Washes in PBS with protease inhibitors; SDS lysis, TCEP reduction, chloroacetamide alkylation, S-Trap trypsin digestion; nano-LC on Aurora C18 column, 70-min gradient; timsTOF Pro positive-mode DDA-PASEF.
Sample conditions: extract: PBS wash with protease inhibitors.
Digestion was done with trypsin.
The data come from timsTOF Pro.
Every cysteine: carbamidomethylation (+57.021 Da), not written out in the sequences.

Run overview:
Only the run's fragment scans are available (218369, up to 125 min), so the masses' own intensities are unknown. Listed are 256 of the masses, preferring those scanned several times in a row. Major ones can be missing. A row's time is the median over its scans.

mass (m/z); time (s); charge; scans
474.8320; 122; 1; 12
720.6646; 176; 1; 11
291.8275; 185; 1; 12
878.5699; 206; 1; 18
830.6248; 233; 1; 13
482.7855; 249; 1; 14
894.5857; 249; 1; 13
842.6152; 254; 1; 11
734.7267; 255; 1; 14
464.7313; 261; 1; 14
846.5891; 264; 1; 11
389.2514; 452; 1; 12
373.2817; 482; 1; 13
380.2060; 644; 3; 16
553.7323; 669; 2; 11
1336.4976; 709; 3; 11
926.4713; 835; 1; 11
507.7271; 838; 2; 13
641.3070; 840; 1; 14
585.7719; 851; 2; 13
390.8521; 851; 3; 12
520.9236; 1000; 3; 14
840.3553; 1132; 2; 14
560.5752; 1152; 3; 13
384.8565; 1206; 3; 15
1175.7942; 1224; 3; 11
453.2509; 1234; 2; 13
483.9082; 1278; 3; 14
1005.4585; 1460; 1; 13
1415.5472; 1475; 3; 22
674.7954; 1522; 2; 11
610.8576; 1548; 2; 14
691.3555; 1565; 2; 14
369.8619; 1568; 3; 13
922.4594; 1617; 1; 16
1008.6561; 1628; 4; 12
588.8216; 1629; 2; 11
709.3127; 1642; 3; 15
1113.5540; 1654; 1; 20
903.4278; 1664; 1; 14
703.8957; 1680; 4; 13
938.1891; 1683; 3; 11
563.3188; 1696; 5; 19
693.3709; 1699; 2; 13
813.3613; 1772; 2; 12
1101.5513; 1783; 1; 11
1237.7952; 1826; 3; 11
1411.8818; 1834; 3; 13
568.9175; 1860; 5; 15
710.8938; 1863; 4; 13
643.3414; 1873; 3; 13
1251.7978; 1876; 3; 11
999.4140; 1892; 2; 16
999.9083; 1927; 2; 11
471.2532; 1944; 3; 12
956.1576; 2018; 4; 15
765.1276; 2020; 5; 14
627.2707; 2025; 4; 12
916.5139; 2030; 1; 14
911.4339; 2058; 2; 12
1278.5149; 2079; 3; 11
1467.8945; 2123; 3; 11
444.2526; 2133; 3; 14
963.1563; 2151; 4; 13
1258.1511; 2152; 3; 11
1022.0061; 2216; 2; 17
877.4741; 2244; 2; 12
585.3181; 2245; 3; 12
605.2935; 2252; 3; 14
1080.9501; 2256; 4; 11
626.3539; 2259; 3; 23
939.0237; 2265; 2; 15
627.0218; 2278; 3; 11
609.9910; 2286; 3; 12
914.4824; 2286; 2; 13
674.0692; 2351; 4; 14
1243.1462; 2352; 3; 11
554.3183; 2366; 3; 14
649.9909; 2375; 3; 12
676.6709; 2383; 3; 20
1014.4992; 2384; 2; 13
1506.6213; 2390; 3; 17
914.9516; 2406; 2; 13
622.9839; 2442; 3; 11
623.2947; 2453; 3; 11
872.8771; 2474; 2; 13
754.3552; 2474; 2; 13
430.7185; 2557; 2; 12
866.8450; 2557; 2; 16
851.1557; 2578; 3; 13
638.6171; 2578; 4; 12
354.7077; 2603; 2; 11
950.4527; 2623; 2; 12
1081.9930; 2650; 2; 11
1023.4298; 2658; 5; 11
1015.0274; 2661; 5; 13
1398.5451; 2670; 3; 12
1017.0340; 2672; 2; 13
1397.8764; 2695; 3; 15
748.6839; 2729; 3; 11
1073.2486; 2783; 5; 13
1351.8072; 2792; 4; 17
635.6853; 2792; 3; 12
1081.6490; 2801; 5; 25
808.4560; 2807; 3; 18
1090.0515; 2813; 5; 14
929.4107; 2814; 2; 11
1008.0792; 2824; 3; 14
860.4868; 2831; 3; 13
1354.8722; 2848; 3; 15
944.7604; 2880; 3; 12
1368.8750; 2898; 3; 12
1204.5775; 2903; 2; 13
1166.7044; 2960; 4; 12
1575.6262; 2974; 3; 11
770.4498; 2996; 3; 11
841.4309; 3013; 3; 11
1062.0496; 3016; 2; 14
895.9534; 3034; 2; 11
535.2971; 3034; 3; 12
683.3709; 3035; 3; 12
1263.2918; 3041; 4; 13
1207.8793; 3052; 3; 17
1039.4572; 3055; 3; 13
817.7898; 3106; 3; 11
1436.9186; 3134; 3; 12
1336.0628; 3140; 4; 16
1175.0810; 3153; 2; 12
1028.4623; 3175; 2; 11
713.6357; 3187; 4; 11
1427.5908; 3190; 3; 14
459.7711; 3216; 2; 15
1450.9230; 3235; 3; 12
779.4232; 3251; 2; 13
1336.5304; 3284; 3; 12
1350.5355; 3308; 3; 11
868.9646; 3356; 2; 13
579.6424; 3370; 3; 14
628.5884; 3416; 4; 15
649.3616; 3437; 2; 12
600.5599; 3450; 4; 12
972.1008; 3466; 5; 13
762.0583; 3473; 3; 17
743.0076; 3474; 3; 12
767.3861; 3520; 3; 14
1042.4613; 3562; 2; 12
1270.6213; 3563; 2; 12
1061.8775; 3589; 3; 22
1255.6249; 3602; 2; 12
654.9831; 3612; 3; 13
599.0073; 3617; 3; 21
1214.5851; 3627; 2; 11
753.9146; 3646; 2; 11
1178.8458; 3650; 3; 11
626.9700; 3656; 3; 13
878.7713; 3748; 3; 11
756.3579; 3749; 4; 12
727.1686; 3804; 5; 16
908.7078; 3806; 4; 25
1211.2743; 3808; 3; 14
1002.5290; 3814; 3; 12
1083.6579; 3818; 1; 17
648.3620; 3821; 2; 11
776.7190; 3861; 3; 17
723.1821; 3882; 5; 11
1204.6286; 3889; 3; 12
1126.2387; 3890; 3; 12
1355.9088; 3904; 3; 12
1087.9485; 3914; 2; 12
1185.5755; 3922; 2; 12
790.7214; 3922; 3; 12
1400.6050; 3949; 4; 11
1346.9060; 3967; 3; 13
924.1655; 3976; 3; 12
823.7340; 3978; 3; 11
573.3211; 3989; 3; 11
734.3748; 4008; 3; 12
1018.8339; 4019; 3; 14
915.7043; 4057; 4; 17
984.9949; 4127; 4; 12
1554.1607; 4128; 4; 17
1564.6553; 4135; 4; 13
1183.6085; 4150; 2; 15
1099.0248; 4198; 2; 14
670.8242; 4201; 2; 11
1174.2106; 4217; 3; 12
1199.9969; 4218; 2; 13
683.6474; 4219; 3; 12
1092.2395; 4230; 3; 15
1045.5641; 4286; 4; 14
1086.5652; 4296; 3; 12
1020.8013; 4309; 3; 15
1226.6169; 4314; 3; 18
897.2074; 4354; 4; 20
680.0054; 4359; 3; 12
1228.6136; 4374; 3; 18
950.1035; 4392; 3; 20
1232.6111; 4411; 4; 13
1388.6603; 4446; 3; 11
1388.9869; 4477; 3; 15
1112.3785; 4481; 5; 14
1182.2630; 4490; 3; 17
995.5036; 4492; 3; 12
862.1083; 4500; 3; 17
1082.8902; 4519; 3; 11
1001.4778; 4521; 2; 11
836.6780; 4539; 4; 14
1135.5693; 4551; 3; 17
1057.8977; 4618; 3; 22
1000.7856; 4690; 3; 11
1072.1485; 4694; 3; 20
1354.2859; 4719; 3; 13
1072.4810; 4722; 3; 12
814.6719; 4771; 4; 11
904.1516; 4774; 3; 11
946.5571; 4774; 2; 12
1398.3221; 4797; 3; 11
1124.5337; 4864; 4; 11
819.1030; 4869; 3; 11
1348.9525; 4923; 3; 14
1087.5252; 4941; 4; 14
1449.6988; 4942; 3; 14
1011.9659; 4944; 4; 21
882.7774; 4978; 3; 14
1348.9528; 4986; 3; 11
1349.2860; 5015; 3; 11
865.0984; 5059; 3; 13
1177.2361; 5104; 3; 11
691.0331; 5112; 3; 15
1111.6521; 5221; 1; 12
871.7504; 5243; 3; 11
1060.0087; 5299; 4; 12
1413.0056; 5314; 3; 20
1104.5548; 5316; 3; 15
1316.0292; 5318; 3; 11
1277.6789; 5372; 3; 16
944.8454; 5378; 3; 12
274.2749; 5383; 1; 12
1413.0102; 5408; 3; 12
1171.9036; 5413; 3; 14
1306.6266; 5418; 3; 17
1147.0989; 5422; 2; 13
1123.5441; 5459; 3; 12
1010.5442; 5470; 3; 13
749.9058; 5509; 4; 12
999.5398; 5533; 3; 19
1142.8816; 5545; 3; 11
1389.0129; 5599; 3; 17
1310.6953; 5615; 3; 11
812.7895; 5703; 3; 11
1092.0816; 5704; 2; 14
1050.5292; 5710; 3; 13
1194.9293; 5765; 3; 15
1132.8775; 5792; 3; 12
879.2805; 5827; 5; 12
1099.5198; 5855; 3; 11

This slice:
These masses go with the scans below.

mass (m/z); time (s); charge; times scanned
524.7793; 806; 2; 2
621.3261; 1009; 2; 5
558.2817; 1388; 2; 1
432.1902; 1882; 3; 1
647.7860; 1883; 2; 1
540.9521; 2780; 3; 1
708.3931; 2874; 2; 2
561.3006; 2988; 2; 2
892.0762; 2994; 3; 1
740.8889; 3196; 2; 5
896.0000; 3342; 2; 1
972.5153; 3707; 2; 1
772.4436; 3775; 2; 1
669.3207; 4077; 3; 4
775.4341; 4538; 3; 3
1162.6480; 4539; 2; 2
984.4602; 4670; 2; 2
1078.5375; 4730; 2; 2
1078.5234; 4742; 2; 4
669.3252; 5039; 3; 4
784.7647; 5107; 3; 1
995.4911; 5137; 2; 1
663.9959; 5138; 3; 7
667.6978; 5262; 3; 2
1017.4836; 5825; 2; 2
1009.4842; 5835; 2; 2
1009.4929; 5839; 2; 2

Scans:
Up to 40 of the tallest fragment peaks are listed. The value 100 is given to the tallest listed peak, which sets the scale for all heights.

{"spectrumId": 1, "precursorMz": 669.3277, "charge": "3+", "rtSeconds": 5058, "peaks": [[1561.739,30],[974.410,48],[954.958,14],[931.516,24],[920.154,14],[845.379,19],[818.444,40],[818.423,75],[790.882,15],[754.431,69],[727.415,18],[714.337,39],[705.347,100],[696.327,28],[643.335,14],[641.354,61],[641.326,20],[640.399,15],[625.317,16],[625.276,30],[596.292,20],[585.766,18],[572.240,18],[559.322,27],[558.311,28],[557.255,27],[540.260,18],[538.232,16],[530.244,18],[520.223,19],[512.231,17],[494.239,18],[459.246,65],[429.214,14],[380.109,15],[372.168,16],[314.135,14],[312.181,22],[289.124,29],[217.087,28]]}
Proposed peptides:
  PSELETAMESLIM[+15.9949]VFHR 0.99
Fragment ions:
- y2+, 312.181
- y3+, 459.246
- y4+, 558.311
- y5+, 705.347
- y6+, 818.444
- y7+, 931.516
- y16++, 954.958
- b3+, 314.135
- y5-CH4SO+, 641.354
- y6-CH4SO+, 754.431
- y13-H2O+, 1561.739

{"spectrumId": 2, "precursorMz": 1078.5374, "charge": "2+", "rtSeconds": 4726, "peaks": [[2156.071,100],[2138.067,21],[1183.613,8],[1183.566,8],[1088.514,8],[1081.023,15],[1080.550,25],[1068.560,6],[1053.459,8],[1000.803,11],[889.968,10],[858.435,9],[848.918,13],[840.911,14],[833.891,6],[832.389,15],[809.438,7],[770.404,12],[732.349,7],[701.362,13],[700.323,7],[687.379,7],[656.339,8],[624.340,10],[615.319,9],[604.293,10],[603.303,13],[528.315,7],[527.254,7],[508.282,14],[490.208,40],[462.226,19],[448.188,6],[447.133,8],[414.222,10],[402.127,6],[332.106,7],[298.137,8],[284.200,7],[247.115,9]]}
Proposed peptides:
  MGMGIIEQLDPISFSNYLK 0.90
Fragment ions:
- y5+, 624.340
- y7+, 858.435
- y9+, 1068.560
- y10+, 1183.613
- b5+, 490.208
- b6+, 603.303
- b7+, 732.349
- b10+, 1088.514

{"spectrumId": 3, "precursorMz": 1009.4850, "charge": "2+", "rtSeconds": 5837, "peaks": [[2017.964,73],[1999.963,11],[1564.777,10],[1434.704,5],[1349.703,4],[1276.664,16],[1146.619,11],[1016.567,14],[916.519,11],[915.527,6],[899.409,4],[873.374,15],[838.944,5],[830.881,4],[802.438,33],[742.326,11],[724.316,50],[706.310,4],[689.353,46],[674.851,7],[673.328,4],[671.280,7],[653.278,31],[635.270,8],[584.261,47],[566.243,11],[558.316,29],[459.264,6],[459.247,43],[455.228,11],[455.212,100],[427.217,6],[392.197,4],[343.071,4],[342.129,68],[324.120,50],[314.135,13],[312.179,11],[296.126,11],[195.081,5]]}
Against scan 1, the neutral mass is about 11.99 Da heavier. Recurring here: scan 1's y2+, y3+ and y4+.
Proposed peptides:
  [+27.9949]-PSELETAMESLIMVFHR 0.90
Fragment ions:
- y2+, 312.179
- y3+, 459.247
- y4+, 558.316
- y5+, 689.353
- y6+, 802.438
- y7+, 915.527
- y12+, 1434.704
- y14++, 838.944
- b3+, 342.129
- b4+, 455.212
- b5+, 584.261
- b3-H2O+, 324.120
- b5-H2O+, 566.243
- a3+, 314.135
- a4+, 427.217
- p+, 2017.964

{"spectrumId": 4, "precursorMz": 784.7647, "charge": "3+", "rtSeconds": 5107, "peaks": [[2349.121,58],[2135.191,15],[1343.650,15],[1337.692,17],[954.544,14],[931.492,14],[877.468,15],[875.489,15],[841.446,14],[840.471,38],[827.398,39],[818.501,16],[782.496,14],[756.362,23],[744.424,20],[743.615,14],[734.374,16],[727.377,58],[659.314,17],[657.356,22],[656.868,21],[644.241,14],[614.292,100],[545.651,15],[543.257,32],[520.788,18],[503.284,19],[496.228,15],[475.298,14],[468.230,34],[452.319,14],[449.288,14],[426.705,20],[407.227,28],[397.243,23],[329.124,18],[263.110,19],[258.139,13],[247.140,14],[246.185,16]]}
Proposed peptides:
  [+27.9949]-HYTLALLLSPFSYTTTAVVVK 0.40
  something else 0.60
Fragment ions:
- y2+, 246.185
- y8+, 818.501
- y12++, 656.868
- b2+, 329.124
- b4+, 543.257
- b5+, 614.292
- b6+, 727.377
- b7+, 840.471
- b9++, 520.788

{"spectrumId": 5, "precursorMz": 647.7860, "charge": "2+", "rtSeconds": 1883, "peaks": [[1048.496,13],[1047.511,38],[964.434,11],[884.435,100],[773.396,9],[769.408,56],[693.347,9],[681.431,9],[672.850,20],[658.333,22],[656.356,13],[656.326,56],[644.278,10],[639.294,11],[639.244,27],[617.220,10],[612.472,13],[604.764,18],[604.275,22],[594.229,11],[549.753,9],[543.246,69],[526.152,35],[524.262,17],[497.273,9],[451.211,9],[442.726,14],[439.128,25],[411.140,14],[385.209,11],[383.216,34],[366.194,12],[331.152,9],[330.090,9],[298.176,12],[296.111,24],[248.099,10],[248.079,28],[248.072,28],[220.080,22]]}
Proposed peptides:
  SCYDLLCHAR 0.99
Fragment ions:
- y3+, 383.216
- y4+, 543.246
- y5+, 656.326
- y6+, 769.408
- y6++, 385.209
- y7+, 884.435
- y7++, 442.726
- y8+, 1047.511
- y8++, 524.262
- y9++, 604.275
- b2+, 248.072
- b3+, 411.140
- b4+, 526.152
- b5+, 639.244
- y3-NH3+, 366.194
- y5-NH3+, 639.294
- CYD internal, 439.128

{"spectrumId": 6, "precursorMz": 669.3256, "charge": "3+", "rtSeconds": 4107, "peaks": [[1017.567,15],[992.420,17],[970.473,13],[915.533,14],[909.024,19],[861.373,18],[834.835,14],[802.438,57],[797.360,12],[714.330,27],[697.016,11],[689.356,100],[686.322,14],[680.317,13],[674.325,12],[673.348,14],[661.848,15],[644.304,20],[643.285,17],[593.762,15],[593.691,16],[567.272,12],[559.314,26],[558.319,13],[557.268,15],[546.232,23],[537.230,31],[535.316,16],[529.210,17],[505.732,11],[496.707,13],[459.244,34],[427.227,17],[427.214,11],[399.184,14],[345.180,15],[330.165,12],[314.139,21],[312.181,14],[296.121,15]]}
The same precursor as scan 1, but 16 min earlier. A modification may sit on another residue here, which would move the fragments between the two sites. The peaks in common include that scan's b3+, y2+, y3+ and y4+.
Proposed peptides:
  PSELETAM[+15.9949]ESLIMVFHR 0.99
Fragment ions:
- y2+, 312.181
- y3+, 459.244
- y4+, 558.319
- y5+, 689.356
- y5++, 345.180
- y6+, 802.438
- y7+, 915.533
- b3+, 314.139
- b4+, 427.214
- b3-H2O+, 296.121
- SEL internal, 330.165

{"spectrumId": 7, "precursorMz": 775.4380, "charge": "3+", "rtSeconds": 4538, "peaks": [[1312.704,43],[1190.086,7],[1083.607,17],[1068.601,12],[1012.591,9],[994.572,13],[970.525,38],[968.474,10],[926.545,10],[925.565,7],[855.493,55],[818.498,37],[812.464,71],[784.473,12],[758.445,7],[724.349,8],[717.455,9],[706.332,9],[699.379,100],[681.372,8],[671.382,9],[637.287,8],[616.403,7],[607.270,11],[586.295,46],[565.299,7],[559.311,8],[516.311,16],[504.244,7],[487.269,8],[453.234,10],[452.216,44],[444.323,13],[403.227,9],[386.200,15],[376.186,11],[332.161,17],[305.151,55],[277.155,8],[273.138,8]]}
Proposed peptides:
  HYTLALLLSPFSYTTTAVVVK 0.99
Fragment ions:
- y4+, 444.323
- y6+, 616.403
- y7+, 717.455
- y8+, 818.498
- y10+, 1068.601
- y12+, 1312.704
- b5+, 586.295
- b6+, 699.379
- b7+, 812.464
- b8+, 925.565
- b9+, 1012.591
- b6-H2O+, 681.372
- b9-H2O+, 994.572
- a2+, 273.138
- a7+, 784.473
- SPF internal, 332.161

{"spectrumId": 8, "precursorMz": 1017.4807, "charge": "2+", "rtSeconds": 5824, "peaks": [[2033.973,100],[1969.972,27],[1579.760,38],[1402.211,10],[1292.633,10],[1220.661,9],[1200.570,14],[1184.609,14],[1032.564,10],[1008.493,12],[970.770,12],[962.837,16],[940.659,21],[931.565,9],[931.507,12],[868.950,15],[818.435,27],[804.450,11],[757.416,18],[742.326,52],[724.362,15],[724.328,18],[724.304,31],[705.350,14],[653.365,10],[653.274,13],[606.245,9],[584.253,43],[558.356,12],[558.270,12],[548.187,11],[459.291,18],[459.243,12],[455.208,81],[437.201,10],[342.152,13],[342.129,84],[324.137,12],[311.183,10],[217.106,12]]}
Proposed peptides:
  [+27.9949]-PSELETAMESLIM[+15.9949]VFHR 0.40
  something else 0.60
Fragment ions:
- y3+, 459.243
- y5+, 705.350
- y6+, 818.435
- y7+, 931.507
- y13+, 1579.760
- b3+, 342.129
- b4+, 455.208
- b5+, 584.253
- b4-H2O+, 437.201
- p-H2O++, 1008.493
- p+, 2033.973

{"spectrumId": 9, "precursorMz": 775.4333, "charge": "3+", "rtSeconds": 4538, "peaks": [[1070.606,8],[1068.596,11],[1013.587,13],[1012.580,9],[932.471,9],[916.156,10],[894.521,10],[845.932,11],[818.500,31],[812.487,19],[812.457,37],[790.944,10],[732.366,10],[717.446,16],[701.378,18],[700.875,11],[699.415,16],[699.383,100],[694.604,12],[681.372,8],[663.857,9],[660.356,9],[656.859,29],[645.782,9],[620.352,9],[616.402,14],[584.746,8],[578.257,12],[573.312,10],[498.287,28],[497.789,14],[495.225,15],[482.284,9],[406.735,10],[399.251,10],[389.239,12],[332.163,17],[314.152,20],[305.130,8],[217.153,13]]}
Same precursor as scan 7 and at about the same time. The peaks in common include that scan's b6+, b7+, b9+, y6+, y7+, y8+ and y10+.
Proposed peptides:
  HYTLALLLSPFSYTTTAVVVK 0.90
Fragment ions:
- y6+, 616.402
- y7+, 717.446
- y8+, 818.500
- y10+, 1068.596
- y12++, 656.859
- b6+, 699.383
- b7+, 812.457
- b7++, 406.735
- b9+, 1012.580
- y9-H2O++, 482.284
- b6-H2O+, 681.372
- b9-H2O++, 497.789
- b15-H2O++, 845.932
- PFSY internal, 495.225

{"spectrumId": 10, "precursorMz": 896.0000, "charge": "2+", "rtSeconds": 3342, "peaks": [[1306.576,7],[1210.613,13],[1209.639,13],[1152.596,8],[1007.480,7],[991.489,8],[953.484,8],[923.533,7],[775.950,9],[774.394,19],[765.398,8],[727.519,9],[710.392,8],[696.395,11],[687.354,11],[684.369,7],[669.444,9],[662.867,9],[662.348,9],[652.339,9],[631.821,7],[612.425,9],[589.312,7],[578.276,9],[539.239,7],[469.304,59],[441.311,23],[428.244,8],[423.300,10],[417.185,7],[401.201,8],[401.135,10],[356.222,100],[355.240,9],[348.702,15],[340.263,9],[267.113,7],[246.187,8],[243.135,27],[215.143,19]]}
Proposed peptides:
  E[+14.0157]VLILGGGDGGILHEAVK 0.40
  something else 0.60
Fragment ions:
- y6+, 696.395
- y9+, 923.533
- y12+, 1152.596
- y13+, 1209.639
- b2+, 243.135
- b3+, 356.222
- b4+, 469.304
- y4-H2O+, 428.244
- a4+, 441.311
- LIL internal, 340.263

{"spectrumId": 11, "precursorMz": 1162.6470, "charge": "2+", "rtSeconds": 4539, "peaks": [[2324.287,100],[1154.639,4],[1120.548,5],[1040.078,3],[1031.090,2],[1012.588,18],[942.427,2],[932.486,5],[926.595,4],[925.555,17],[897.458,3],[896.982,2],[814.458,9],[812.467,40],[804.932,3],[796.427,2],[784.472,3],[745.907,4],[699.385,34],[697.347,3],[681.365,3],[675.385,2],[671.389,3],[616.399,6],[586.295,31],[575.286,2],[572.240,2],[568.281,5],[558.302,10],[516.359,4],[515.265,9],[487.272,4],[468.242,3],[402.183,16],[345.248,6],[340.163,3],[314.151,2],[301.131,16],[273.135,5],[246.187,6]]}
The same neutral mass as scan 9, at another charge and at about the same time. The peaks in common include that scan's b6+, b7+, b9+ and y6+.
Proposed peptides:
  HYTLALLLSPFSYTTTAVVVK 0.99
Fragment ions:
- y2+, 246.187
- y3+, 345.248
- y6+, 616.399
- b2+, 301.131
- b3+, 402.183
- b4+, 515.265
- b5+, 586.295
- b6+, 699.385
- b7+, 812.467
- b8+, 925.555
- b9+, 1012.588
- b19++, 1040.078
- y15-NH3++, 804.932
- b5-H2O+, 568.281
- b6-H2O+, 681.365
- a2+, 273.135
- a4+, 487.272
- a5+, 558.302
- a6+, 671.389
- a7+, 784.472
- p+, 2324.287

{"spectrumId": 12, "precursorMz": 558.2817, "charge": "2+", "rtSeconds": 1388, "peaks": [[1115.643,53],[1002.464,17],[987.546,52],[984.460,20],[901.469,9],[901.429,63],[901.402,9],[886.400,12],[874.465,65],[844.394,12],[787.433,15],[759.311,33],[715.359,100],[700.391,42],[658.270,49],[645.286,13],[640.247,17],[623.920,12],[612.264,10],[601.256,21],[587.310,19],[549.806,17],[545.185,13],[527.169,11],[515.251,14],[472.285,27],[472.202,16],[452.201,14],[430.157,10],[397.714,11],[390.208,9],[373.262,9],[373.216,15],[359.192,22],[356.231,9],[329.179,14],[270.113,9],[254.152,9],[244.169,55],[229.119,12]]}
Proposed peptides:
  ITGEGADLDPK 0.99
Fragment ions:
- y2+, 244.169
- y3+, 359.192
- y4+, 472.285
- y5+, 587.310
- y7+, 715.359
- y8+, 844.394
- y9+, 901.429
- y10+, 1002.464
- y10-H2O+, 984.460
- b3-H2O+, 254.152

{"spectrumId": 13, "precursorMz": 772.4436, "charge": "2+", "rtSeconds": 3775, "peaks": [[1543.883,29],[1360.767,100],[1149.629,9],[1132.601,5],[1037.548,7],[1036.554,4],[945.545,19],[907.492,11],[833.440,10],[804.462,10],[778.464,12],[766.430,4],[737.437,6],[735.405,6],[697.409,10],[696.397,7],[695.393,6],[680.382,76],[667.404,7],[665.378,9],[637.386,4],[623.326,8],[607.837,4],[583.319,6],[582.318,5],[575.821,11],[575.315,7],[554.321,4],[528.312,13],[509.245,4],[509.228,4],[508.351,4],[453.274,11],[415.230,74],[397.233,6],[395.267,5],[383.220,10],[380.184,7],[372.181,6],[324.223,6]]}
Proposed peptides: unknown

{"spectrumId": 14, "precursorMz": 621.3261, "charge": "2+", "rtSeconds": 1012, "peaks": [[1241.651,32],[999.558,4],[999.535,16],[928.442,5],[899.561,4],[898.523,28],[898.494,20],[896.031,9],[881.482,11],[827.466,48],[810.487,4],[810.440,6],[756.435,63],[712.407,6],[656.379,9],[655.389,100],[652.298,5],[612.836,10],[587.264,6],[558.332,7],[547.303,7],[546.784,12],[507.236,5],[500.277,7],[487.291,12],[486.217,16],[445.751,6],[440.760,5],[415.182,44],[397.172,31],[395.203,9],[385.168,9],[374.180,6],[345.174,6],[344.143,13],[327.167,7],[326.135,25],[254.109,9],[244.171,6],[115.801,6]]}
Proposed peptides: no reliable match

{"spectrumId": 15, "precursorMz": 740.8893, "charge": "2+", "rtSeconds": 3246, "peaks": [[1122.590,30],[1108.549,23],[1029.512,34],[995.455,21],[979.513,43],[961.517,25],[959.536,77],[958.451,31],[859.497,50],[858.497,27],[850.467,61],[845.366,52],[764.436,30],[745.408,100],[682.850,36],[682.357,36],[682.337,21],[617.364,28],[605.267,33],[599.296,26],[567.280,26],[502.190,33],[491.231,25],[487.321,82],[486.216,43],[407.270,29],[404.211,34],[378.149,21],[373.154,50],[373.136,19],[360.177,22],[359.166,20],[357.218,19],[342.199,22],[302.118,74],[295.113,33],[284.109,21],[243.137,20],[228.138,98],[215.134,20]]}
Proposed peptides:
  VQMYTIEENLLK 0.99
Fragment ions:
- y4+, 487.321
- y6+, 745.408
- y7+, 858.497
- y8+, 959.536
- y9+, 1122.590
- b2+, 228.138
- y11-H2O++, 682.357
- y11-NH3++, 682.850
- b5-H2O+, 605.267
- EEN internal, 373.136
- IEEN internal, 486.216

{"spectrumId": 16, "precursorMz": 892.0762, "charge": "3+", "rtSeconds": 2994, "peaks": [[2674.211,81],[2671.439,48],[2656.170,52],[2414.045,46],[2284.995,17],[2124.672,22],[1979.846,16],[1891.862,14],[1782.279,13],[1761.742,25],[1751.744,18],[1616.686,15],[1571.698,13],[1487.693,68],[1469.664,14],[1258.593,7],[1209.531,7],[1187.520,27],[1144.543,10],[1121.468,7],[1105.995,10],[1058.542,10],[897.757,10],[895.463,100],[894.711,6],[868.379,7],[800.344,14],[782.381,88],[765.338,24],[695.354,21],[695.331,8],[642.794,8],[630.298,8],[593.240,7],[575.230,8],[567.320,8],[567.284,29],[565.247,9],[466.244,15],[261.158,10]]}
Proposed peptides:
  LFEDESDHLTPMNSYISQT[+27.9949]YQK 0.85
  something else 0.15
Fragment ions:
- y4+, 567.284
- y5+, 695.331
- y6+, 782.381
- y7+, 895.463
- y10++, 630.298
- y12+, 1487.693
- y19+, 2284.995
- y20+, 2414.045
- b2+, 261.158
- b10+, 1187.520
- b11++, 642.794
- b13++, 765.338
- b14+, 1616.686
- b17+, 1979.846
- y12-H2O+, 1469.664
- y13-NH3+, 1571.698
- b14-NH3++, 800.344
- b15-H2O+, 1761.742
- p+, 2674.211
- PMNSY internal, 593.240

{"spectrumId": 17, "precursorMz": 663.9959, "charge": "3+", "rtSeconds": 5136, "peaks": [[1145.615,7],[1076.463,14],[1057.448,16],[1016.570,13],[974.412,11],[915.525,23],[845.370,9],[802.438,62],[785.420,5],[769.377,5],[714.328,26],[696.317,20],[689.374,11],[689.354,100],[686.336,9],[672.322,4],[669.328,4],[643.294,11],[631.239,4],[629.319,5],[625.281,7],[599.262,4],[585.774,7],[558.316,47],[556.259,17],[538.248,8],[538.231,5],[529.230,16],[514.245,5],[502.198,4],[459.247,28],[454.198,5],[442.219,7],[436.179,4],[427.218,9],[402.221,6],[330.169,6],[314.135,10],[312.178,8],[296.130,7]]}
Against scan 6, this peptide measures about 15.99 Da lighter. Shared peaks include that scan's b3+, b4+, y2+, y3+, y4+, y5+, y6+ and y7+.
Proposed peptides:
  PSELETAMESLIMVFHR 0.99
Fragment ions:
- y2+, 312.178
- y3+, 459.247
- y4+, 558.316
- y5+, 689.354
- y6+, 802.438
- y7+, 915.525
- b3+, 314.135
- b4+, 427.218
- b5+, 556.259
- y3-NH3+, 442.219
- y5-NH3+, 672.322
- y6-NH3+, 785.420
- b5-H2O+, 538.248
- b10-H2O+, 1057.448
- SEL internal, 330.169

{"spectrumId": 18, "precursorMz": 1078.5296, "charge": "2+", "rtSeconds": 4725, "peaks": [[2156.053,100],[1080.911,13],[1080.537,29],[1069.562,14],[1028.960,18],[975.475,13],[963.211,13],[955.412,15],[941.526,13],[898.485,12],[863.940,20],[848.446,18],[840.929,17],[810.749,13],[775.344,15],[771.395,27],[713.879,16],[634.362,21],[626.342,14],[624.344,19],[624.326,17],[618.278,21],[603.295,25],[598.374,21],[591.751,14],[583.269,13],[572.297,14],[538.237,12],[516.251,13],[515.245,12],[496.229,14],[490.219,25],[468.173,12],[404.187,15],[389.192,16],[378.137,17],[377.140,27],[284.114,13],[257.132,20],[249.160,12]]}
Same precursor as scan 2 and at about the same time. The peaks in common include scan 2's b5+, b6+ and y5+.
Proposed peptides:
  MGMGIIEQLDPISFSNYLK 0.60
  something else 0.40
Fragment ions:
- y5+, 624.344
- y6+, 771.395
- b5+, 490.219
- b6+, 603.295

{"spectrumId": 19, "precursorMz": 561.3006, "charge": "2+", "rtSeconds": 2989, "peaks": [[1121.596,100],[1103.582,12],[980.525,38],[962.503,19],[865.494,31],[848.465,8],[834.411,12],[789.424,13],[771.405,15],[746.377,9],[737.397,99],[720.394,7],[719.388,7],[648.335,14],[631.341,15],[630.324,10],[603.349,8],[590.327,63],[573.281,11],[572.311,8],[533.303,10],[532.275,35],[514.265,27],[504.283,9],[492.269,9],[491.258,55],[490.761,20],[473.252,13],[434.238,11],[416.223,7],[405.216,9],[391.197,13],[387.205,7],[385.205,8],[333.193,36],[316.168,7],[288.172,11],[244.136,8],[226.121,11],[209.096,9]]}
Proposed peptides:
  [+42.0106]-VDKFVGTWK 0.99
Fragment ions:
- y2+, 333.193
- y3+, 434.238
- y4+, 491.258
- y5+, 590.327
- y6+, 737.397
- y7+, 865.494
- y8+, 980.525
- y8++, 490.761
- b3+, 385.205
- b4+, 532.275
- b5+, 631.341
- b7+, 789.424
- y2-NH3+, 316.168
- y3-H2O+, 416.223
- y4-H2O+, 473.252
- y5-H2O+, 572.311
- y6-H2O+, 719.388
- y7-NH3+, 848.465
- y8-H2O+, 962.503
- b4-H2O+, 514.265
- b7-H2O+, 771.405
- a4+, 504.283
- a5+, 603.349
- p+, 1121.596
- DKF internal, 391.197

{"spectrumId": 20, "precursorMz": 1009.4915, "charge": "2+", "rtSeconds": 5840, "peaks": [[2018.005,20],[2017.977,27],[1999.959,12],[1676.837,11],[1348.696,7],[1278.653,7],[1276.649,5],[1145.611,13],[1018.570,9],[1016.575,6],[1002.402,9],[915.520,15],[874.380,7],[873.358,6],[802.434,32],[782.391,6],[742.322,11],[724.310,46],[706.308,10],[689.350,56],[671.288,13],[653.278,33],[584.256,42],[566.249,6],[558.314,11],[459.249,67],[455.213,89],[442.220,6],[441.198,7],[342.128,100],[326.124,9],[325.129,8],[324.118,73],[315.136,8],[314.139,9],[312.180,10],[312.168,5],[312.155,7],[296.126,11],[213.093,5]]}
The same precursor as scan 3 and at about the same time. Recurring here: scan 3's b4+, b5+, y2+, y3+, y4+, y5+, y6+ and y7+.
Proposed peptides:
  [+27.9949]-PSELETAMESLIMVFHR 0.90
Fragment ions:
- y2+, 312.180
- y3+, 459.249
- y4+, 558.314
- y5+, 689.350
- y6+, 802.434
- y7+, 915.520
- y13++, 782.391
- y14+, 1676.837
- b3+, 342.128
- b4+, 455.213
- b5+, 584.256
- y3-NH3+, 442.220
- b3-H2O+, 324.118
- b5-H2O+, 566.249
- a3+, 314.139
- p+, 2017.977

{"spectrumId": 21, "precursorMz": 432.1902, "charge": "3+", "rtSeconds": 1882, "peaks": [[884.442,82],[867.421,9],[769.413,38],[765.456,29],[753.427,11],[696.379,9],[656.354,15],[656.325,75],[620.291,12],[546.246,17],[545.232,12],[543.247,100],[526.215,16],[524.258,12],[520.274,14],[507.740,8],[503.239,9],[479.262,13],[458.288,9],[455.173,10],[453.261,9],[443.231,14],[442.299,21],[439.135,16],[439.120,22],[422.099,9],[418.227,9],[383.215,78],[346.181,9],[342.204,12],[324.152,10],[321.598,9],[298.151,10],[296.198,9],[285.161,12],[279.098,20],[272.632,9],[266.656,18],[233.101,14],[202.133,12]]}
Same neutral mass as scan 5, at another charge and at about the same time. The peaks in common include scan 5's y3+, y4+, y5+, y6+, y7+ and y8++.
Proposed peptides:
  SCYDLLCHAR 0.99
Fragment ions:
- y3+, 383.215
- y4+, 543.247
- y5+, 656.325
- y6+, 769.413
- y7+, 884.442
- y8++, 524.258
- y4-NH3+, 526.215
- y7-NH3+, 867.421
- YD internal, 279.098
- DLL internal, 342.204

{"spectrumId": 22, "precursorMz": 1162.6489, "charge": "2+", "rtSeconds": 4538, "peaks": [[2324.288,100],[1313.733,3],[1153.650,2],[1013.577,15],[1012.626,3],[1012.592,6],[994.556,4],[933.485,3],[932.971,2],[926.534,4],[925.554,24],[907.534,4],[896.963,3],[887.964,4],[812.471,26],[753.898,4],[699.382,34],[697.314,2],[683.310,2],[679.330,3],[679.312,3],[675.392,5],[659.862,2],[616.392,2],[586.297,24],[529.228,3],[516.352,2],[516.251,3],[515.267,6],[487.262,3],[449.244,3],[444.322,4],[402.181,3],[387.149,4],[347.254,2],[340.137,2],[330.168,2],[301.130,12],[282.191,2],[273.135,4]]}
Same precursor as scan 11 and at about the same time. Shared peaks include scan 11's b3+, b4+, b5+, b6+, b7+, b8+, b9+ and y6+.
Proposed peptides:
  HYTLALLLSPFSYTTTAVVVK 0.99
Fragment ions:
- y4+, 444.322
- y6+, 616.392
- b2+, 301.130
- b3+, 402.181
- b4+, 515.267
- b5+, 586.297
- b6+, 699.382
- b7+, 812.471
- b8+, 925.554
- b9+, 1012.592
- b13++, 753.898
- b8-H2O+, 907.534
- b9-H2O+, 994.556
- a2+, 273.135
- p-H2O++, 1153.650
- p+, 2324.288
- YTLA internal, 449.244

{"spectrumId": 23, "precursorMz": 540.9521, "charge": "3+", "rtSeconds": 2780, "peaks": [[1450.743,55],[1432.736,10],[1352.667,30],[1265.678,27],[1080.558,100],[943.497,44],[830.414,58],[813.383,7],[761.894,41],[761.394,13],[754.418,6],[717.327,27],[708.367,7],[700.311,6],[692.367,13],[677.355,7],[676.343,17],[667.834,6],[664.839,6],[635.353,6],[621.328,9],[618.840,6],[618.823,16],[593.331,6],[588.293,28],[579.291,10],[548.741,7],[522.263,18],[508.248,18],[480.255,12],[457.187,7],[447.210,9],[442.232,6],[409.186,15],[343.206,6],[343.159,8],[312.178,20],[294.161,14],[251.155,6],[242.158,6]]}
Proposed peptides:
  VAVDGVHLLEFEHR 0.99
Fragment ions:
- y2+, 312.178
- y4+, 588.293
- y5+, 717.327
- y6+, 830.414
- y7+, 943.497
- y8+, 1080.558
- y10++, 618.823
- y11++, 676.343
- y12+, 1450.743
- y13++, 761.394
- b5+, 442.232
- y5-NH3+, 700.311
- y6-NH3+, 813.383
- y11-NH3++, 667.834
- y12-H2O+, 1432.736
- AVDG internal, 343.159

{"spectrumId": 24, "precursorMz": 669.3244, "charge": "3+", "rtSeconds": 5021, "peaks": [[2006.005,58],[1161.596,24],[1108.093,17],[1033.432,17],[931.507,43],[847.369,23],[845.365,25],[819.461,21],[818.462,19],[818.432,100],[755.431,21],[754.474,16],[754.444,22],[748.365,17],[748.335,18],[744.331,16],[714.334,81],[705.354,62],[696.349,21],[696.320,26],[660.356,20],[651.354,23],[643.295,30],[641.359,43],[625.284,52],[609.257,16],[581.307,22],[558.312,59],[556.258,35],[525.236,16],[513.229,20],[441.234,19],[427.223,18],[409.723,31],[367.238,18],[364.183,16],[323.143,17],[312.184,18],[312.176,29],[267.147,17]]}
Same precursor as scan 6, but 15 min later. A modification may sit on another residue here, which would move the fragments between the two sites. Shared peaks include that scan's b4+, y2+ and y4+.
Proposed peptides:
  PSELETAMESLIM[+15.9949]VFHR 0.90
Fragment ions:
- y2+, 312.176
- y4+, 558.312
- y5+, 705.354
- y6+, 818.432
- y6++, 409.723
- y7+, 931.507
- b4+, 427.223
- b5+, 556.258
- y3-H2O+, 441.234

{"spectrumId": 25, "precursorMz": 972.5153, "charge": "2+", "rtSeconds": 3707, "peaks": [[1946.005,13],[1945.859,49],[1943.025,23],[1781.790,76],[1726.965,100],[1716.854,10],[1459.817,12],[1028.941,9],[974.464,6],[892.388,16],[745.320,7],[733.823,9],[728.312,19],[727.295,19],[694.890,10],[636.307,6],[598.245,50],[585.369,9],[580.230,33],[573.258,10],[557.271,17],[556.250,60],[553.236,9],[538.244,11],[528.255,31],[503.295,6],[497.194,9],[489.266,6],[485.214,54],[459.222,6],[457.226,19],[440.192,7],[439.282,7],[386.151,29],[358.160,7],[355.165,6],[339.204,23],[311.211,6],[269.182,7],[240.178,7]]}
Proposed peptides:
  GCPAVAPIDNVYGTLGLVK 0.55
  something else 0.45
Fragment ions:
- y13++, 694.890
- y14+, 1459.817
- y17+, 1726.965
- b4+, 386.151
- b5+, 485.214
- b6+, 556.250
- b6-H2O+, 538.244
- a6+, 528.255
- PAVA internal, 339.204

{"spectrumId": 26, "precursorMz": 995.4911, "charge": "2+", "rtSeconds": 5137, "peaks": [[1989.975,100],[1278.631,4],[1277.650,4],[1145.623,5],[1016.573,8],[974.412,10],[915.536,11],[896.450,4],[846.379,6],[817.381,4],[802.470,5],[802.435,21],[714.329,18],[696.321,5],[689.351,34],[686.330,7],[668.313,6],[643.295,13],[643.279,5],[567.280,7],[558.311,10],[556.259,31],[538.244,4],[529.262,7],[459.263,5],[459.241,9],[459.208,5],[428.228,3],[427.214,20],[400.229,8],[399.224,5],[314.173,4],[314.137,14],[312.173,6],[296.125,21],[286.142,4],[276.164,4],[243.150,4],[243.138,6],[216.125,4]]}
The same neutral mass as scan 17, at another charge and at about the same time. Shared peaks include scan 17's b4+, b5+, y2+, y3+, y4+, y5+, y6+ and y7+.
Proposed peptides:
  PSELETAMESLIMVFHR 0.99
Fragment ions:
- y2+, 312.173
- y3+, 459.241
- y4+, 558.311
- y5+, 689.351
- y6+, 802.435
- y7+, 915.536
- b3+, 314.137
- b4+, 427.214
- b5+, 556.259
- b3-H2O+, 296.125
- b5-H2O+, 538.244
- a3+, 286.142
- a4+, 399.224
- p+, 1989.975
- SELE internal, 459.208

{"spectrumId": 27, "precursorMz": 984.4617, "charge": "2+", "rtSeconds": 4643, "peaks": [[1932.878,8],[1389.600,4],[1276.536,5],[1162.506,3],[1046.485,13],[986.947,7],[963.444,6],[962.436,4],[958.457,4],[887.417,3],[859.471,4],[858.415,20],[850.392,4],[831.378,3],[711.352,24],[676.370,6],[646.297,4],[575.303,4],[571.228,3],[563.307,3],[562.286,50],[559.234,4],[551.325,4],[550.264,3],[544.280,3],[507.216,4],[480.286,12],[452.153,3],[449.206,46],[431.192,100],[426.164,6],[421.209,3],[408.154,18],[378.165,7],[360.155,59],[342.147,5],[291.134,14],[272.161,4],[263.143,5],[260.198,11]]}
Proposed peptides:
  VYEALLDDGMFCAGYLK via the M+3 peak 0.99
Fragment ions:
- y2+, 260.198
- y4+, 480.286
- y5+, 551.325
- y6+, 711.352
- y7+, 858.415
- y9+, 1046.485
- y11+, 1276.536
- y12+, 1389.600
- b2+, 263.143
- b9-H2O+, 958.457

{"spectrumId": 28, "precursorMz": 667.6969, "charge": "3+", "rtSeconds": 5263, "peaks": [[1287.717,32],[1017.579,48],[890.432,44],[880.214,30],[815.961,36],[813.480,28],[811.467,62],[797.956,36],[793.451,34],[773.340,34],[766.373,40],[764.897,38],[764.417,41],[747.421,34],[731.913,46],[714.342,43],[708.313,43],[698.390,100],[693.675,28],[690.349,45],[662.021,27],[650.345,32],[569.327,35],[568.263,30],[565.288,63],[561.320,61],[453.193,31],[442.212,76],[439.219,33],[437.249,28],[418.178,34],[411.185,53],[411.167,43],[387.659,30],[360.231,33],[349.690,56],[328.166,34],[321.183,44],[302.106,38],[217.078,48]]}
Proposed peptides:
  [+27.9949]-IWNVHSVLNVLHSLVDK 0.40
  something else 0.60
Fragment ions:
- y5+, 561.320
- y6+, 698.390
- y6++, 349.690
- y7+, 811.467
- y10++, 569.327
- b2+, 328.166
- b3+, 442.212
- b13++, 764.417
- y7-H2O+, 793.451
- p-NH3+++, 662.021
- HSVL internal, 437.249

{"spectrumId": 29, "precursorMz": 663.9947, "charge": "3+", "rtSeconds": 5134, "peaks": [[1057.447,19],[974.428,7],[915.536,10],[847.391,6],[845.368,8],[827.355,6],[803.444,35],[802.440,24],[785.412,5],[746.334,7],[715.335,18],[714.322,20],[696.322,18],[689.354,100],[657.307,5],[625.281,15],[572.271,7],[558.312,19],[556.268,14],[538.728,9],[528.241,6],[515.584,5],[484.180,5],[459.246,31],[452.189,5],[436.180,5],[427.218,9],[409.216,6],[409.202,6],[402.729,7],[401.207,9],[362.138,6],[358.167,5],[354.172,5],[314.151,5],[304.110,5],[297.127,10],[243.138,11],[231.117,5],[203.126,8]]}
Same precursor as scan 17 and at about the same time. The peaks in common include scan 17's b4+, y3+, y4+, y5+ and y6+.
Proposed peptides:
  PSELETAMESLIMVFHR 0.99
Fragment ions:
- y3+, 459.246
- y4+, 558.312
- y5+, 689.354
- y6+, 802.440
- b4+, 427.218
- b6+, 657.307
- y6-NH3+, 785.412
- b4-H2O+, 409.202
- b10-H2O+, 1057.447
- MV internal, 231.117

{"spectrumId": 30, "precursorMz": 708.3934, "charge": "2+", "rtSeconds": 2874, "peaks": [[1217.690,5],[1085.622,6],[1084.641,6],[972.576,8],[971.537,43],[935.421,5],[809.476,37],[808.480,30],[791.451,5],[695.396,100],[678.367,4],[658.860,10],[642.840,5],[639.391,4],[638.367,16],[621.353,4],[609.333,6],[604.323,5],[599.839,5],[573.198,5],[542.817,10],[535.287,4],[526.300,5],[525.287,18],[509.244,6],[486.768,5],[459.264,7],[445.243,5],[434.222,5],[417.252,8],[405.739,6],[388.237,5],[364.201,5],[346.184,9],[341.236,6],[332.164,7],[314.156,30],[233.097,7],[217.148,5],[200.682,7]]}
Proposed peptides:
  VTMLYLGLHNVR 0.99
Fragment ions:
- y3+, 388.237
- y4+, 525.287
- y5+, 638.367
- y6+, 695.396
- y7+, 808.480
- y8+, 971.537
- y9+, 1084.641
- y9++, 542.817
- y11++, 658.860
- b3+, 332.164
- b4+, 445.243
- y5-NH3+, 621.353
- y6-NH3+, 678.367
- y7-NH3+, 791.451
- b3-H2O+, 314.156
- a4+, 417.252
- TM internal, 233.097
- TMLY internal, 509.244

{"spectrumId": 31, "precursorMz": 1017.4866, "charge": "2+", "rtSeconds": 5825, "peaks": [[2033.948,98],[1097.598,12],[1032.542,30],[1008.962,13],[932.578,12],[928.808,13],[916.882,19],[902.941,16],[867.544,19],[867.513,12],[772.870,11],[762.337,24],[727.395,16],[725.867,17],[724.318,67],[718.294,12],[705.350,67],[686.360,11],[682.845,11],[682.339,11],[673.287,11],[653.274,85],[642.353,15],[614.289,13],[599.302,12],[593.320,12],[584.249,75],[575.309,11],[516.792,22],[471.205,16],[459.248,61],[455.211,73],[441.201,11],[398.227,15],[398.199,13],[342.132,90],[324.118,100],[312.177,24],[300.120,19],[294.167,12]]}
Proposed peptides:
  [+27.9949]-PSELETAMESLIM[+15.9949]VFHR 0.30
  [+27.9949]-PSELETAM[+15.9949]ESLIMVFHR 0.10
  something else 0.60
Fragment ions, assuming the first:
- y2+, 312.177
- y3+, 459.248
- y5+, 705.350
- y12++, 725.867
- b3+, 342.132
- b4+, 455.211
- b5+, 584.249
- y2-H2O+, 294.167
- y15-NH3++, 902.941
- b3-H2O+, 324.118
- p-NH3++, 1008.962

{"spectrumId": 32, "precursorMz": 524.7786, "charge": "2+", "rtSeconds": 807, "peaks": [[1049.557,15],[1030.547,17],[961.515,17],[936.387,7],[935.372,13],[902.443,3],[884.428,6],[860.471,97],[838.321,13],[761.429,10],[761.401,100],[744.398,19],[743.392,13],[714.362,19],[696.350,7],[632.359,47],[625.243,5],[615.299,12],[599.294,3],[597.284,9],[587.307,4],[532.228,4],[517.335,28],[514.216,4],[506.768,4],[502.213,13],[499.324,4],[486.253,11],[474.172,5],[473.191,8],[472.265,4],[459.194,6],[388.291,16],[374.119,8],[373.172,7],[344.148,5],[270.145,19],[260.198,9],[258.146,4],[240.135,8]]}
Proposed peptides:
  STVEDEKLK 0.99
Fragment ions:
- y2+, 260.198
- y3+, 388.291
- y4+, 517.335
- y5+, 632.359
- y6+, 761.401
- y7+, 860.471
- y8+, 961.515
- b5+, 532.228
- b8+, 902.443
- y4-H2O+, 499.324
- y6-H2O+, 743.392
- y8-H2O++, 472.265
- b3-H2O+, 270.145
- b5-H2O+, 514.216
- b8-H2O+, 884.428
- EK-H2O internal, 240.135
- EK internal, 258.146
- DEK internal, 373.172
- EDE internal, 374.119
- VEDE internal, 473.191
- DEKL internal, 486.253
- EDEK internal, 502.213

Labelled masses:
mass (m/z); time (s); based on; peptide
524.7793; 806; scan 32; STVEDEKLK
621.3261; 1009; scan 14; not assigned
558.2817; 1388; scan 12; ITGEGADLDPK
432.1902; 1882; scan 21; SCYDLLCHAR
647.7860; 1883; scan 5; SCYDLLCHAR
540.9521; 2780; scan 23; VAVDGVHLLEFEHR
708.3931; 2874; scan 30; VTMLYLGLHNVR
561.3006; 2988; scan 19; [+42.0106]-VDKFVGTWK
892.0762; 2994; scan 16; LFEDESDHLTPMNSYISQT[+27.9949]YQK
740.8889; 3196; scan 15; VQMYTIEENLLK
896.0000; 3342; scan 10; E[+14.0157]VLILGGGDGGILHEAVK (only a guess)
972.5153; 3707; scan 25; GCPAVAPIDNVYGTLGLVK (uncertain)
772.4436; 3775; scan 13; not assigned
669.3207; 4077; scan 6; PSELETAM[+15.9949]ESLIMVFHR
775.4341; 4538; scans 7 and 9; HYTLALLLSPFSYTTTAVVVK
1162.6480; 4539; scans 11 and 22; HYTLALLLSPFSYTTTAVVVK
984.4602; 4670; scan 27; VYEALLDDGMFCAGYLK via the M+3 peak
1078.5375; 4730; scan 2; MGMGIIEQLDPISFSNYLK
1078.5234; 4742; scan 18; MGMGIIEQLDPISFSNYLK (uncertain)
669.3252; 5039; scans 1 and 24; PSELETAMESLIM[+15.9949]VFHR
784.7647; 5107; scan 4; [+27.9949]-HYTLALLLSPFSYTTTAVVVK (only a guess)
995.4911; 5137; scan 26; PSELETAMESLIMVFHR
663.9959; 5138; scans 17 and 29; PSELETAMESLIMVFHR
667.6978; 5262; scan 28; [+27.9949]-IWNVHSVLNVLHSLVDK (only a guess)
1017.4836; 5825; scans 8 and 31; [+27.9949]-PSELETAMESLIM[+15.9949]VFHR (only a guess)
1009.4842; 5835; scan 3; [+27.9949]-PSELETAMESLIMVFHR
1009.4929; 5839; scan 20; [+27.9949]-PSELETAMESLIMVFHR